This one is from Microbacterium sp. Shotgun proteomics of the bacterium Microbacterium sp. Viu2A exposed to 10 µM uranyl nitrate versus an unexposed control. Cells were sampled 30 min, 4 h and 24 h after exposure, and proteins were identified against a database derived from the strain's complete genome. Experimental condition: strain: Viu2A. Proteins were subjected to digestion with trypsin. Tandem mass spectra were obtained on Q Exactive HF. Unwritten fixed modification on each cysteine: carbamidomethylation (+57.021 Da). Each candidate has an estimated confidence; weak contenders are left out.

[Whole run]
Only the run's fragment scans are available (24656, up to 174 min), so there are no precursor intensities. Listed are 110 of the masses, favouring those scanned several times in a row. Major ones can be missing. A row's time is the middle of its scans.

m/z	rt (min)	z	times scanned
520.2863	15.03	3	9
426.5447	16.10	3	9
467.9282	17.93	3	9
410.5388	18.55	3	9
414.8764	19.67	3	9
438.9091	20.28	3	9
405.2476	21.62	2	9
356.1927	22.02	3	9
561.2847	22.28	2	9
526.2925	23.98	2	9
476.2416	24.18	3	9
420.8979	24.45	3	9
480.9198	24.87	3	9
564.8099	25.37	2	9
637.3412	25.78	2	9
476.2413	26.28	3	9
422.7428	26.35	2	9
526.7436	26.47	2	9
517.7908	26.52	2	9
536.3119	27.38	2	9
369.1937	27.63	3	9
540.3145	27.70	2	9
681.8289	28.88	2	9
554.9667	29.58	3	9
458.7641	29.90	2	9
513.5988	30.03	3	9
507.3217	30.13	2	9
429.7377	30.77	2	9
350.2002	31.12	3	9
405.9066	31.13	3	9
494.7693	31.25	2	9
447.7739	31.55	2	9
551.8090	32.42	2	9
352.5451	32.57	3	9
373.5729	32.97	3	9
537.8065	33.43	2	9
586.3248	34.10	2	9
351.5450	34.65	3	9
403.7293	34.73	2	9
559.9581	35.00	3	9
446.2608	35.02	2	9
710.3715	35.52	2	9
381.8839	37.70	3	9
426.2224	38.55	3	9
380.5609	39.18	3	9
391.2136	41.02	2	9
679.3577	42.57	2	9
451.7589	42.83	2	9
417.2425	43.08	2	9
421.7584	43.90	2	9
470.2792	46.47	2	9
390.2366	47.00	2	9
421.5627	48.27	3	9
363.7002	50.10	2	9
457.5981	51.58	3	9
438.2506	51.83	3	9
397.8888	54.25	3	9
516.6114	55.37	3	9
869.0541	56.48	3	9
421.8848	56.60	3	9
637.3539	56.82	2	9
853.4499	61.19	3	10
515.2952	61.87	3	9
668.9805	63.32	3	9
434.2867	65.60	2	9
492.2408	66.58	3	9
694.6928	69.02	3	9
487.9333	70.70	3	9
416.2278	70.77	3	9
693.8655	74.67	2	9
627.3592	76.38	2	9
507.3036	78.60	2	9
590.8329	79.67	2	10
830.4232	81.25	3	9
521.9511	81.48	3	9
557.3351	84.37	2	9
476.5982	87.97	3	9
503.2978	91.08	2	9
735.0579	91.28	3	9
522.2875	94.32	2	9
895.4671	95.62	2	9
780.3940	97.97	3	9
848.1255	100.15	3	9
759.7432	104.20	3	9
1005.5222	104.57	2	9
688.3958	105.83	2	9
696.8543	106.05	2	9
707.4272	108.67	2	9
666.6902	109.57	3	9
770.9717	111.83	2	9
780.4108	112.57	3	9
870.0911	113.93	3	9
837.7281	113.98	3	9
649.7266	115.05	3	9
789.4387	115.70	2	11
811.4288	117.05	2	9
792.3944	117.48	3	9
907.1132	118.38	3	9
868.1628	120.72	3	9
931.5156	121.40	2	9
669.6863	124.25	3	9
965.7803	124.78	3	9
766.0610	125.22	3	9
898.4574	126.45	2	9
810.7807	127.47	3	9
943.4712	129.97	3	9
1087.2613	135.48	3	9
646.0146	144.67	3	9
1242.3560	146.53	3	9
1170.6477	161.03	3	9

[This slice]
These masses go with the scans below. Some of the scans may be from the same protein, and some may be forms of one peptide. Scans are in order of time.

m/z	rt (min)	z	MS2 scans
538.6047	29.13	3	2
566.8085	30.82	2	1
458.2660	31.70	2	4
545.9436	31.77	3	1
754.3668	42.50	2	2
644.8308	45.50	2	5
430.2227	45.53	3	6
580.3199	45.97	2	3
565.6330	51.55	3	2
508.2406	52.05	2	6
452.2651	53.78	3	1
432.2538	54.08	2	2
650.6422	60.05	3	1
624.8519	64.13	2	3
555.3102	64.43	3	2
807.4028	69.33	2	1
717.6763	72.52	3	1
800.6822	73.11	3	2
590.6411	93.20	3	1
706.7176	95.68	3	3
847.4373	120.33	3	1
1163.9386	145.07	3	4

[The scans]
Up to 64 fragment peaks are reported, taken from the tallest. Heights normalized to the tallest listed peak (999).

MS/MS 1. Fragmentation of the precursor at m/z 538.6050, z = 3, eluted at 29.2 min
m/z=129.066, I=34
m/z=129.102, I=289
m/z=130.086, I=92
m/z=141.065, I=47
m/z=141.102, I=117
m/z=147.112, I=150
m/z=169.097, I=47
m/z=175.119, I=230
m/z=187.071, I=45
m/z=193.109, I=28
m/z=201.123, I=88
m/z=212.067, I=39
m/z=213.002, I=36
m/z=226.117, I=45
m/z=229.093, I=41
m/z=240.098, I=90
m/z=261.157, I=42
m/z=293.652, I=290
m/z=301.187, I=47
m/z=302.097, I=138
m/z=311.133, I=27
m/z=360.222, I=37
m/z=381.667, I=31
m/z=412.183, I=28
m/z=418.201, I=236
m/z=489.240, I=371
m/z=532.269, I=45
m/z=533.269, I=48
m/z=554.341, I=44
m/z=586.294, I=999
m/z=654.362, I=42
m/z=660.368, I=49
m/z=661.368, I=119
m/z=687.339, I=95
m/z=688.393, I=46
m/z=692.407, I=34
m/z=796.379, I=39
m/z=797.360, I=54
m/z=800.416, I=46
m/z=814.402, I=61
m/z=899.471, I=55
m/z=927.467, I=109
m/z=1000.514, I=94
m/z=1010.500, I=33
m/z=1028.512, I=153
Labelled peaks: y1 +R 175.119, y4 +GAD 418.201, y5 +A 489.240, y6 +P 586.294, y6++ 293.652, y7 +T 687.339, y8 +L 800.416, b2 +NN 229.093, b8 927.467, b9 +T 1028.512, b2-NH3 212.067, b7-H2O 796.379, b7-NH3 797.360, b9-H2O 1010.500, a8 899.471, a9 1000.514, int. AG 129.066, int. PA-CO 141.102, int. PA 169.097, int. AD 187.071, int. SL 201.123, int. PAG 226.117, int. PAGAD 412.183
Peptide candidates:
1. NNENRVSLTPAGADR (99%)
From: Alanine dehydrogenase (ald, A0AAJ5V9D9, Microbacterium maritypicum)

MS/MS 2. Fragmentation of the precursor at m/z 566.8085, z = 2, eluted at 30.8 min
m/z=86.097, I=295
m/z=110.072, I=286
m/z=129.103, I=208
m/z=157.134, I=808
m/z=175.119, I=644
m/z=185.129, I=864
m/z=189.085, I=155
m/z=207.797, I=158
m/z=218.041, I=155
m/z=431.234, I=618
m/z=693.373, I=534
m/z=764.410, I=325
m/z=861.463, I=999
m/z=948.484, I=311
Labelled peaks: y1 +R 175.119, y5 693.373, y6 +A 764.410, y7 +P 861.463, y7++ 431.234, y8 +S 948.484, b2 +AL 185.129, a2 157.134, imm L/I 86.097
Peptide candidates:
1. ALSPAQDFKR (99%)
From: Phosphoribosylamine--glycine ligase (purD, A0A4Y4B4H3, Microbacterium maritypicum)

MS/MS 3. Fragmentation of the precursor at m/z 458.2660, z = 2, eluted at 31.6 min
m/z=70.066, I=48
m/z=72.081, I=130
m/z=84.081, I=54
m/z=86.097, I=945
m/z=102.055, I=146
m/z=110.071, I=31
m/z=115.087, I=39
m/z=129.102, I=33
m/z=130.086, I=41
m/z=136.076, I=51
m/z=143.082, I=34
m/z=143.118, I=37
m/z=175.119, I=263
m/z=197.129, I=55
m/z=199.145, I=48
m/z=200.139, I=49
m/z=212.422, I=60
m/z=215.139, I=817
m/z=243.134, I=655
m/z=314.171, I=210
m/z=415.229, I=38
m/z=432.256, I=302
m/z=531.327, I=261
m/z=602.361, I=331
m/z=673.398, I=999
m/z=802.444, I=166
Labelled peaks: y1 +R 175.119, y4 +GTV 432.256, y5 +V 531.327, y6 +A 602.361, y7 +A 673.398, y8 +E 802.444, b2 +LE 243.134, b3 +A 314.171, y4-NH3 415.229, a2 215.139, int. AA-CO 115.087, int. AA 143.082, imm V 72.081, imm L/I 86.097, imm E 102.055
Peptide candidates:
1. LEAAVGTVR (99%)
From: DNA starvation/stationary phase protection protein (F6W70_05315, A0AAD3X3Y5, Microbacterium maritypicum)

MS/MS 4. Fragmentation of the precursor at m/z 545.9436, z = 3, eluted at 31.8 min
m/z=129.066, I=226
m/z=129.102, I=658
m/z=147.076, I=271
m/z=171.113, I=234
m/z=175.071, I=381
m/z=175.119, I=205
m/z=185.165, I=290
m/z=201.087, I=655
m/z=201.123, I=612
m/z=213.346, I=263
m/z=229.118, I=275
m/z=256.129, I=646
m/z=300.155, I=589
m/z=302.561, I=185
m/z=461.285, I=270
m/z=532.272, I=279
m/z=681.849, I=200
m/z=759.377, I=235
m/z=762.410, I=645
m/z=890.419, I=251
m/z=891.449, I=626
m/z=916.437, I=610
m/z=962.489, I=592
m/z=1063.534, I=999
Labelled peaks: y4 461.285, y7 +DSV 762.410, y8 +E 891.449, y9 +A 962.489, y10 +T 1063.534, y10++ 532.272, y13++ +EAV 681.849, b2 +SS 175.071, y1-H2O 129.102, b3-H2O 256.129, a2 147.076, int. AV 171.113, int. EA 201.087, int. VT 201.123, int. VE 229.118, int. VEA 300.155
Peptide candidates:
1. SSVEAVTAEDSVSARK (90%)
From: ABC transporter substrate-binding protein (PWF71_17410, A0AAJ5VBA7, Microbacterium maritypicum)

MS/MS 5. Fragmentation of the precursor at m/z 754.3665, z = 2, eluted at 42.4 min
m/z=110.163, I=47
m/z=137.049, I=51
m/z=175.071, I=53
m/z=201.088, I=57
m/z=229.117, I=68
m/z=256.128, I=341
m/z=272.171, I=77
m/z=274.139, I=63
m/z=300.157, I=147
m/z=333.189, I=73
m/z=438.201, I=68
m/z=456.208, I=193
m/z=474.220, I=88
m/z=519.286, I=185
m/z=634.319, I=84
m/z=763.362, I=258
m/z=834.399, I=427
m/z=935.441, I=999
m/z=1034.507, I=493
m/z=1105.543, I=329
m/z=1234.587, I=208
Compared with scan 4, the neutral mass is about 128.09 Da lighter. Shared peaks include scan 4's b2. Moved by the same mass: scan 4's y4 to 333.189 (y3 here), y7 to 634.319 (y6 here), y8 to 763.362 (y7 here), y9 to 834.399 (y8 here), y10 to 935.441 (y9 here).
Labelled peaks: y3 +SAR 333.189, y5 +SV 519.286, y6 +D 634.319, y7 +E 763.362, y8 +A 834.399, y9 +T 935.441, y10 +V 1034.507, y11 +A 1105.543, y12 +E 1234.587, b2 +SS 175.071, b3 +V 274.139, b5 +EA 474.220, b3-H2O 256.128, b5-H2O 456.208, int. EA 201.088, int. VE 229.117, int. VEA 300.157
Peptide candidates:
1. SSVEAVTAEDSVSAR (99%)
From: ABC transporter substrate-binding protein (PWF71_17410, A0AAJ5VBA7, Microbacterium maritypicum)

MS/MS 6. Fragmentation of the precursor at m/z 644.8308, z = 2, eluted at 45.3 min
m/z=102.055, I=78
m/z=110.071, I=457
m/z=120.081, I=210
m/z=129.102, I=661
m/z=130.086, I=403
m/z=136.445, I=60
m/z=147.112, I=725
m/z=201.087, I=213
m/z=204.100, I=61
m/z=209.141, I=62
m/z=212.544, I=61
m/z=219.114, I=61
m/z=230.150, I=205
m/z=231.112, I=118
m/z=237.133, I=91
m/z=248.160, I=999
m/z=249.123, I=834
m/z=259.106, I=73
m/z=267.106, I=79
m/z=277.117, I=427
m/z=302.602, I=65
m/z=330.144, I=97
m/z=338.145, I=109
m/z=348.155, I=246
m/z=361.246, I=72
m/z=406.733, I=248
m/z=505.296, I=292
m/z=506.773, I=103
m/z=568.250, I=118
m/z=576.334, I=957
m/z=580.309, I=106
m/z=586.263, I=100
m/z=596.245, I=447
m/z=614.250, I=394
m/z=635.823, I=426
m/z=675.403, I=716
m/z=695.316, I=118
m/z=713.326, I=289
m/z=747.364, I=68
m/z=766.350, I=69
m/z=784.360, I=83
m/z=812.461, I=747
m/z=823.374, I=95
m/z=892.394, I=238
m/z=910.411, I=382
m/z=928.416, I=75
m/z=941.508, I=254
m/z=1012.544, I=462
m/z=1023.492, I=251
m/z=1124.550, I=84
Labelled peaks: y1 +K 147.112, y2 +T 248.160, y3 +L 361.246, y5 +GS 505.296, y6 +A 576.334, y7 +V 675.403, y8 +H 812.461, y8++ 406.733, y9 +E 941.508, y10 +A 1012.544, y10++ 506.773, y11++ +F 580.309, b2 +EF 277.117, b3 +A 348.155, b5 +EH 614.250, b6 +V 713.326, b7 +A 784.360, b9 +GS 928.416, y1-H2O 129.102, y1-NH3 130.086, y2-H2O 230.150, b2-H2O 259.106, b3-H2O 330.144, b5-H2O 596.245, b6-H2O 695.316, b7-H2O 766.350, b8-H2O 823.374, b9-H2O 910.411, b10-H2O 1023.492, b11-H2O 1124.550, a1 102.055, a2 249.123, a5 586.263, precursor-H2O++ 635.823, int. AE 201.087, int. HV-CO 209.141, int. FA 219.114, int. HV 237.133, int. EH 267.106, int. AEH 338.145, imm H 110.071, imm F 120.081
Peptide candidates:
1. EFAEHVAGSLTK (99%)
From: Single-stranded DNA-binding protein (NMQ05_17920, A0ACD4B6E4, Microbacterium maritypicum)

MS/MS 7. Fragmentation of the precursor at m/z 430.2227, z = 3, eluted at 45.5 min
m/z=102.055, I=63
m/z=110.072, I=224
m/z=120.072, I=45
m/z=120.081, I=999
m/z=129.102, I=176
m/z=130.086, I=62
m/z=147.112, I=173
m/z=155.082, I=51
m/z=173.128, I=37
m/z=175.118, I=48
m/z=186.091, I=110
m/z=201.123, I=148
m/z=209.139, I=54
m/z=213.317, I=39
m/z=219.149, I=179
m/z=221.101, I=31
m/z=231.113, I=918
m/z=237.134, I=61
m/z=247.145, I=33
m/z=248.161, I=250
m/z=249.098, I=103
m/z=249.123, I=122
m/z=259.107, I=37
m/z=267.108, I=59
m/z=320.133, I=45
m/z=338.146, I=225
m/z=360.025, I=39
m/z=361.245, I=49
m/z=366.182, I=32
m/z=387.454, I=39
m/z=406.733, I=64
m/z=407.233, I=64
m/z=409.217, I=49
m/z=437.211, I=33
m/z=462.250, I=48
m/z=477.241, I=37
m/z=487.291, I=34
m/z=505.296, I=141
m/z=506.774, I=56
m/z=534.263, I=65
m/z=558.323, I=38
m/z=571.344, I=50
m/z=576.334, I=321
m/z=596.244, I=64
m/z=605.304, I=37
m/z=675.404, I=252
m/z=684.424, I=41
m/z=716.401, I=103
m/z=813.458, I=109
Same neutral mass as scan 6, at another charge and at about the same time. The peaks in common include that scan's y1, y2, y3, y5, y6, y7, y8++ and y10++.
Labelled peaks: y1 +K 147.112, y2 +T 248.161, y3 +L 361.245, y5 +GS 505.296, y6 +A 576.334, y7 +V 675.404, y8++ +H 406.733, y10++ +AE 506.774, y1-H2O 129.102, y1-NH3 130.086, y5-H2O 487.291, y6-H2O 558.323, y9-H2O++ 462.250, b2-H2O 259.107, b5-H2O 596.244, a1 102.055, a2 249.123, int. SL-CO 173.128, int. SL 201.123, int. HV-CO 209.139, int. HV 237.134, int. EH-H2O 249.098, int. EH 267.108, int. AEH-H2O 320.133, int. AEH 338.146, int. AEHV 437.211, imm H 110.072, imm F 120.081, y8++ 13C 407.233
Peptide candidates:
1. EFAEHVAGSLTK (99%)
From: Single-stranded DNA-binding protein (NMQ05_17920, A0ACD4B6E4, Microbacterium maritypicum)

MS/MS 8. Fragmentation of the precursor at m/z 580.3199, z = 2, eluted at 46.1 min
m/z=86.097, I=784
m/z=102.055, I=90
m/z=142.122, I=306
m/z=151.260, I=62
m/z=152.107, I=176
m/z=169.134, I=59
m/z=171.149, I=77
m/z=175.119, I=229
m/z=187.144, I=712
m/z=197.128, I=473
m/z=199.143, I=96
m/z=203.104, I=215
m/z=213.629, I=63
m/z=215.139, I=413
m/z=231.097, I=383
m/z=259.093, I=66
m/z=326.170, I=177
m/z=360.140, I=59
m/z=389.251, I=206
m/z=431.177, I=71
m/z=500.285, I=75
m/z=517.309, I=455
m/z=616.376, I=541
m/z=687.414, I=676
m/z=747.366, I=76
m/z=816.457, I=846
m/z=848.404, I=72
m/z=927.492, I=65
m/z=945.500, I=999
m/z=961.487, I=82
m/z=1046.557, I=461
Labelled peaks: y1 +R 175.119, y3 +TL 389.251, y4 +Q 517.309, y5 +V 616.376, y6 +A 687.414, y7 +E 816.457, y8 +E 945.500, y9 +T 1046.557, b2 +LT 215.139, y4-NH3 500.285, y8-H2O 927.492, b2-H2O 197.128, b3-H2O 326.170, a2 187.144, int. TE-CO 203.104, int. TE 231.097, int. EE 259.093, int. TEE 360.140, int. TEEA 431.177, imm L/I 86.097, imm E 102.055
Peptide candidates:
1. LTEEAVQTLR (99%)
From: L-glyceraldehyde 3-phosphate reductase (mgrA, A0ACD4B2X3, Microbacterium maritypicum)

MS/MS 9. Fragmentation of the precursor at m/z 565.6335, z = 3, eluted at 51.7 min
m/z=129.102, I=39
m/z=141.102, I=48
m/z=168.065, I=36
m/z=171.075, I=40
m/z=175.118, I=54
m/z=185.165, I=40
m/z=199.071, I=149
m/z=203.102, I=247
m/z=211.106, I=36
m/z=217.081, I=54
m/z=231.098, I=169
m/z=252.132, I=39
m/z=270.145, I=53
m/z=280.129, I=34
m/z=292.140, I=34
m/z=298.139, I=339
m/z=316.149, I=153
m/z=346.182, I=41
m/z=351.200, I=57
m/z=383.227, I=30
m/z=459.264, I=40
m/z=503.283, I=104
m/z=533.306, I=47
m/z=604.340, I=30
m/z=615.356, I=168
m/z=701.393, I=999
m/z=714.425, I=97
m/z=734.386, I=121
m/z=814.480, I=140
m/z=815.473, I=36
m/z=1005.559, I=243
Labelled peaks: y1 +R 175.118, y4 +GGG 346.182, y5 +L 459.264, y7 +GV 615.356, y8 +V 714.425, y11 +PGH 1005.559, y11++ 503.283, b2 +TE 231.098, a2 203.102, int. PGH 292.140
Peptide candidates:
1. TETSSLAPGHVGVLGGGR (90%)
From: 3-hydroxyacyl-CoA dehydrogenase family protein (PWF71_05105, A0AAJ6AQP4, Microbacterium maritypicum)

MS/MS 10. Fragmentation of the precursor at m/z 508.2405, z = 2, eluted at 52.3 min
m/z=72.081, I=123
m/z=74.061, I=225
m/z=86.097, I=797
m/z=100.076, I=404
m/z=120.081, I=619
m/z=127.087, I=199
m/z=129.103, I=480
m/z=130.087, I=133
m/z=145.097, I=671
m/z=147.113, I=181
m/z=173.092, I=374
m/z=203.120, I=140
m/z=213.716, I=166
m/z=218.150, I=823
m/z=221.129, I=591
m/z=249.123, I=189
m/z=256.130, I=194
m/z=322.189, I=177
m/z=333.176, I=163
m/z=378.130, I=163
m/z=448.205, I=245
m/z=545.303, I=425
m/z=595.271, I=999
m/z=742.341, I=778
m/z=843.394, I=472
Labelled peaks: y1 +K 147.113, y2 +A 218.150, y3 +D 333.176, y4 +D 448.205, y5 +F 595.271, y6 +F 742.341, y7 +T 843.394, b2 +AT 173.092, y1-H2O 129.103, y1-NH3 130.087, b3-H2O 256.130, a2 145.097, int. TF-CO 221.129, int. TF 249.123, int. FDD 378.130, imm T 74.061, imm F 120.081
Peptide candidates:
1. ATTFFDDAK (99%)
From: Pyridoxal 5'-phosphate synthase subunit PdxS (pdxS, A0AAD3X558, Microbacterium maritypicum)

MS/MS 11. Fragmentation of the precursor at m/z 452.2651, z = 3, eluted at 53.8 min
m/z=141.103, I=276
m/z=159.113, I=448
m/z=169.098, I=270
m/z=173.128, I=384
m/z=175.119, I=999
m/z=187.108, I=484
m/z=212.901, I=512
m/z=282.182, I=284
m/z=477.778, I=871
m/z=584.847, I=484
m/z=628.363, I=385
Labelled peaks: y1 +R 175.119, y9++ 477.778, y11++ +LT 584.847, y12++ +S 628.363, b2 +VS 187.108, b2-H2O 169.098, b3-H2O 282.182, a2 159.113
Peptide candidates:
1. VSLTPAGADRLVR (90%)
From: Alanine dehydrogenase (ald, A0AAJ5V9D9, Microbacterium maritypicum)

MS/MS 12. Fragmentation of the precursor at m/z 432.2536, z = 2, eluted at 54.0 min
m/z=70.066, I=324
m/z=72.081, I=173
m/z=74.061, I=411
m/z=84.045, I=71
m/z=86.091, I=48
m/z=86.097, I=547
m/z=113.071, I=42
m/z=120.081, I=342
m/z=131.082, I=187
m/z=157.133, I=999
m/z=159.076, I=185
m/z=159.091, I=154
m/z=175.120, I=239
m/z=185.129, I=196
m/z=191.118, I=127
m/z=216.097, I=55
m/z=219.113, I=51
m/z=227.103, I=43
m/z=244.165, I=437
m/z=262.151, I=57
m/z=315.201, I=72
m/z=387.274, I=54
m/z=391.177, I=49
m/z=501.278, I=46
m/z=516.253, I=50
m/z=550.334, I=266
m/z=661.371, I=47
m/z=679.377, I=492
Labelled peaks: y1 +R 175.120, y3 +LV 387.274, y4 +Y 550.334, y5 +E 679.377, b2 +AI 185.129, y5-H2O 661.371, a2 157.133, imm V 72.081, imm E-H2O 84.045, imm L/I 86.097
Peptide candidates:
1. AIEYLVR (99%)
From: Adenylosuccinate lyase (purB, A0ACD4BAY7, Microbacterium maritypicum)

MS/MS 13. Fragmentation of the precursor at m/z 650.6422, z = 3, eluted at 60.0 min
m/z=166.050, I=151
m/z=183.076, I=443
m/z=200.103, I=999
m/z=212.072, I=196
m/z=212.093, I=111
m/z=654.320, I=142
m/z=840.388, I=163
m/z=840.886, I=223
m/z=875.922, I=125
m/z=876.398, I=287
Labelled peaks: y6 654.320, y14++ 840.388, y15++ +A 875.922, b2 +AQ 200.103, b2-NH3 183.076, y14++ 13C 840.886
Peptide candidates:
1. AQAPLWERDNDASSFSR (60%)
2. other (40%)
From: 1,4-alpha-glucan branching protein GlgB (glgB, A0ACD4B1G8, Microbacterium maritypicum), if the peptide is right

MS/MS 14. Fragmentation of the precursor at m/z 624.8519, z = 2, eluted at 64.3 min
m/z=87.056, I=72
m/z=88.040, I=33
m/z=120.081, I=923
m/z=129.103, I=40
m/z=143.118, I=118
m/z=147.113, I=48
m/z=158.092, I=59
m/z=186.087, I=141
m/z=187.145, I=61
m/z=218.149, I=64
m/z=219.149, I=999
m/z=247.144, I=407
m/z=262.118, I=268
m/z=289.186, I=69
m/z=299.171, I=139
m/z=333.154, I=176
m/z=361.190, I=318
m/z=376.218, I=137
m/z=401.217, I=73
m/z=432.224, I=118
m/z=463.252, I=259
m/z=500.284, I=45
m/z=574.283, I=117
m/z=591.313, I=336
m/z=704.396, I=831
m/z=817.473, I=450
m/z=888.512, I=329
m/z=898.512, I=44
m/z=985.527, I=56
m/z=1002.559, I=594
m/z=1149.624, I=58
Labelled peaks: y1 +K 147.113, y2 +A 218.149, y3 +A 289.186, y4 +S 376.218, y5 +S 463.252, y6 +Q 591.313, y7 +L 704.396, y8 +L 817.473, y9 +A 888.512, y10 +N 1002.559, y11 +F 1149.624, b2 +VF 247.144, b3 +N 361.190, b4 +A 432.224, y1-H2O 129.103, y6-NH3 574.283, y10-NH3 985.527, a2 219.149, int. NA-CO 158.092, int. NA 186.087, int. FN 262.118, int. NAL 299.171, int. FNA 333.154, imm N 87.056, imm F 120.081
Peptide candidates:
1. VFNALLQSSAAK (99%)
From: F0F1 ATP synthase subunit gamma (NMQ05_10725, A0ACD4B256, Microbacterium maritypicum)

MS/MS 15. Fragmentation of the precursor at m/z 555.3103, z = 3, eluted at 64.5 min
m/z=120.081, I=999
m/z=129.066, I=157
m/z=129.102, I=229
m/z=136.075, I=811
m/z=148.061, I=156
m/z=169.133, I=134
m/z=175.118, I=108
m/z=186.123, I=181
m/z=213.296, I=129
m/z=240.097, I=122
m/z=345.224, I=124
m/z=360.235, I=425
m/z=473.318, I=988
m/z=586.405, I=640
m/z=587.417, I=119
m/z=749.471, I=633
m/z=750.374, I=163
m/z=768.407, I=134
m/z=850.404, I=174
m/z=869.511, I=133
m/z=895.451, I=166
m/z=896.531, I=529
Labelled peaks: y3 +GRK 360.235, y4 +I 473.318, y5 +L 586.405, y6 +Y 749.471, y7 +F 896.531, y1-H2O 129.102, b2-H2O 240.097, b7-H2O 750.374, int. GK 186.123, imm F 120.081, imm Y 136.075
Peptide candidates:
1. EQGKEPVFYLIGRK (90%)
From: F0F1 ATP synthase subunit gamma (NMQ05_10725, A0ACD4B256, Microbacterium maritypicum)

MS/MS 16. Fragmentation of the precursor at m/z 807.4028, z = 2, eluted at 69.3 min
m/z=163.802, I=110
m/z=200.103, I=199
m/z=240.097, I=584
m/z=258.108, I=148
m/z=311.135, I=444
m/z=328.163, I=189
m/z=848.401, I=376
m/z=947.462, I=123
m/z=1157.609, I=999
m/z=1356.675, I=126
Labelled peaks: y8 848.401, y9 +V 947.462, y11 +PL 1157.609, y13 +AQ 1356.675, b2 +EQ 258.108, b2-H2O 240.097, b3-H2O 311.135, int. QA 200.103, int. QAQ 328.163
Peptide candidates:
1. EQAQPLVDEVTDAAK (90%)
From: DUF3618 domain-containing protein (MLI01_31990, A0A4Y4BD85, Microbacterium maritypicum)

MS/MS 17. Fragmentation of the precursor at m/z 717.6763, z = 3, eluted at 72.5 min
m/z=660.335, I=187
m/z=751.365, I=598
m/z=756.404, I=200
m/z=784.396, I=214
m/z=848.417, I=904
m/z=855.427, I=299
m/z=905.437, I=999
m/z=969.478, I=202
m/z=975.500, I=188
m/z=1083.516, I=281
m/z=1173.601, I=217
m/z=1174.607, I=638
Labelled peaks: y7 751.365, y8 +P 848.417, y9 +G 905.437, b7 784.396, b8 +A 855.427, b9 +N 969.478, b10 +N 1083.516, a7 756.404
Peptide candidates:
1. GITHFDLANNYGPPYGSAEK (90%)
From: L-glyceraldehyde 3-phosphate reductase (mgrA, A0ACD4B2X3, Microbacterium maritypicum)

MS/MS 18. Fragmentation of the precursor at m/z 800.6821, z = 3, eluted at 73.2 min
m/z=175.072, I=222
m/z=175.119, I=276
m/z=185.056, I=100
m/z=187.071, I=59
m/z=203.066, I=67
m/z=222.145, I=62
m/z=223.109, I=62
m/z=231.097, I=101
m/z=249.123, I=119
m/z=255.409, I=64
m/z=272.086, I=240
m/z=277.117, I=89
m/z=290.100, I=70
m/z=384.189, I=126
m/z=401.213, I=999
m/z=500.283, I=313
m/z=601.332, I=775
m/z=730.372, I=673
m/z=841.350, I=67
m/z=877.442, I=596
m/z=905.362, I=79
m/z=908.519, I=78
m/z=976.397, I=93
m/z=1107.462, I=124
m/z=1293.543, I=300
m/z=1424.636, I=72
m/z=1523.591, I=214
Labelled peaks: -
Peptide candidates: none found

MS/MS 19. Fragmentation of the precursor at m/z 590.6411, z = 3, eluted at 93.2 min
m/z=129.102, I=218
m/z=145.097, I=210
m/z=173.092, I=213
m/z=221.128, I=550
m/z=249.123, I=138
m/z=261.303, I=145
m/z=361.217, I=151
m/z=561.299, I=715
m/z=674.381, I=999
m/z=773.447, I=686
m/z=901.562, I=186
Labelled peaks: y3 +VSR 361.217, y5 +AE 561.299, y6 +I 674.381, y7 +V 773.447, y8 +K 901.562, b2 +AT 173.092, a2 145.097, int. TF-CO 221.128, int. TF 249.123
Peptide candidates:
1. ATTFFDDAKVIAEVSR (90%)
From: Pyridoxal 5'-phosphate synthase subunit PdxS (pdxS, A0AAD3X558, Microbacterium maritypicum)

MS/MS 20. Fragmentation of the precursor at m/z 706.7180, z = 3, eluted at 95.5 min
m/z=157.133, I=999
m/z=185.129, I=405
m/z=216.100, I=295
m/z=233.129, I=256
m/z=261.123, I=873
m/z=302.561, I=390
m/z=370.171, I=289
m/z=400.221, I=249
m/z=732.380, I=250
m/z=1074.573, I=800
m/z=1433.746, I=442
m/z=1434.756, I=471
Labelled peaks: y6 732.380, y10 1074.573, y13 +PYV 1433.746, b2 +AL 185.129, b4 +TN 400.221, a2 157.133, int. TN 216.100, int. PY-CO 233.129, int. PY 261.123, y13 13C 1434.756
Peptide candidates:
1. ALTNATLPYVSAIAGKGWER (90%)
From: Alanine dehydrogenase (ald, A0AAJ5V9D9, Microbacterium maritypicum)

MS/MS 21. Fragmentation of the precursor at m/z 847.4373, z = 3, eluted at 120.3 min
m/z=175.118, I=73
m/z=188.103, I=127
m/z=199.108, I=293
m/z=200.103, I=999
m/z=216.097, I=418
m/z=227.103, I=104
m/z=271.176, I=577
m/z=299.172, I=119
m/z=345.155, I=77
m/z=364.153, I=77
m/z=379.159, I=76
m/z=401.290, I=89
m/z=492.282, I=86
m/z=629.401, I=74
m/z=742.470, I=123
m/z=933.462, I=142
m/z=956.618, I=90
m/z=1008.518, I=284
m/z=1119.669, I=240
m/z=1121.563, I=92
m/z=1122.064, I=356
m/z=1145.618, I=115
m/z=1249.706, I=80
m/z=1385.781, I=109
Labelled peaks: y1 +R 175.118, y3 +LL 401.290, y5 +LD 629.401, y6 +I 742.470, y8 +TI 956.618, y9 +Y 1119.669, y11 +HE 1385.781, y17++ 1008.518, y19++ +PE 1121.563, b3 +AGA 200.103, b4 +V 299.172, y2-NH3 271.176, int. PT 199.108, int. PE 227.103
Peptide candidates:
1. AGAVPEPTETDSHEYTIILDLLR (90%)
From: Adenosylhomocysteinase (ahcY, A0AAD3ZZN5, Microbacterium maritypicum)

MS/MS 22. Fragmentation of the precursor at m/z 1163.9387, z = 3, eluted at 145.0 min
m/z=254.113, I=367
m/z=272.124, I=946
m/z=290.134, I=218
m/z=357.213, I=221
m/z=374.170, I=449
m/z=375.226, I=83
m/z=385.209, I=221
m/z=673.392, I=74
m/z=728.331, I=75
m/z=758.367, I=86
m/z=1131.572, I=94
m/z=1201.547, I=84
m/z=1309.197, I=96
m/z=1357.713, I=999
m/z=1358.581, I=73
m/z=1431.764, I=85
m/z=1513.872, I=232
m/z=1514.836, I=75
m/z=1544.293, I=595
Labelled peaks: y7 673.392, y14 1513.872, y25++ 1309.197, y26++ +P 1357.713, y29++ +PEF 1544.293, b3 +TTS 290.134, b3-H2O 272.124, b4-H2O 385.209, b7-H2O 758.367, int. VGTV 357.213, int. PEF 374.170
Peptide candidates:
1. TTSLPEFPAGEVSTTETIDLVTERLEAAVGTVR (60%)
2. other (40%)
From: DNA starvation/stationary phase protection protein (F6W70_05315, A0AAD3X3Y5, Microbacterium maritypicum), if the peptide is right

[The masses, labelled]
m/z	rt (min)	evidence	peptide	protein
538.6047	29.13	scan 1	NNENRVSLTPAGADR	ald
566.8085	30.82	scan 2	ALSPAQDFKR	purD
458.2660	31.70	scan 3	LEAAVGTVR	DNA starvation/stationary phase protection protein (A0AAD3X3Y5)
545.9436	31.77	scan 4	SSVEAVTAEDSVSARK	ABC transporter substrate-binding protein (A0AAJ5VBA7)
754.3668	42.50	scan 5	SSVEAVTAEDSVSAR	ABC transporter substrate-binding protein (A0AAJ5VBA7)
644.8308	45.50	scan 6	EFAEHVAGSLTK	Single-stranded DNA-binding protein (A0ACD4B6E4)
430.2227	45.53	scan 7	EFAEHVAGSLTK	Single-stranded DNA-binding protein (A0ACD4B6E4)
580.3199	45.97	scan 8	LTEEAVQTLR	mgrA
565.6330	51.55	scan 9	TETSSLAPGHVGVLGGGR	3-hydroxyacyl-CoA dehydrogenase family protein (A0AAJ6AQP4)
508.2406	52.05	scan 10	ATTFFDDAK	pdxS
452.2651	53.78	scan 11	VSLTPAGADRLVR	ald
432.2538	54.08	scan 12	AIEYLVR	purB
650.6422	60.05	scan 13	AQAPLWERDNDASSFSR (uncertain)	glgB, if the peptide is right
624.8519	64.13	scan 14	VFNALLQSSAAK	F0F1 ATP synthase subunit gamma (A0ACD4B256)
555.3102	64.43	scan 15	EQGKEPVFYLIGRK	F0F1 ATP synthase subunit gamma (A0ACD4B256)
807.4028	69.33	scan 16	EQAQPLVDEVTDAAK	DUF3618 domain-containing protein (A0A4Y4BD85)
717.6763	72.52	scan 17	GITHFDLANNYGPPYGSAEK	mgrA
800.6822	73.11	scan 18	unlabelled	-
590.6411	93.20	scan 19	ATTFFDDAKVIAEVSR	pdxS
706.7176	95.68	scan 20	ALTNATLPYVSAIAGKGWER	ald
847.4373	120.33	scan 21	AGAVPEPTETDSHEYTIILDLLR	ahcY
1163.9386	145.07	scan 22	TTSLPEFPAGEVSTTETIDLVTERLEAAVGTVR (uncertain)	DNA starvation/stationary phase protection protein (A0AAD3X3Y5), if the peptide is right

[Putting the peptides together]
- Scans 1, 11 and 20: 3 peptides of Alanine dehydrogenase (ald, A0AAJ5V9D9, Microbacterium maritypicum). These scans cover residues 11-28 and 312-331 of its 364 residues.
- Scans 4 and 5: 2 peptides of ABC transporter substrate-binding protein (PWF71_17410, A0AAJ5VBA7, Microbacterium maritypicum). These scans cover residues 120-135 of its 498 residues.
- Scans 8 and 17: 2 peptides of L-glyceraldehyde 3-phosphate reductase (mgrA, A0ACD4B2X3, Microbacterium maritypicum). These scans cover residues 71-90 and 268-277 of its 355 residues.
- Scans 10 and 19: 2 peptides of Pyridoxal 5'-phosphate synthase subunit PdxS (pdxS, A0AAD3X558, Microbacterium maritypicum). These scans cover residues 257-272 of its 297 residues.
- Scans 14 and 15: 2 peptides of F0F1 ATP synthase subunit gamma (NMQ05_10725, A0ACD4B256, Microbacterium maritypicum). These scans cover residues 109-122 and 236-247 of its 298 residues.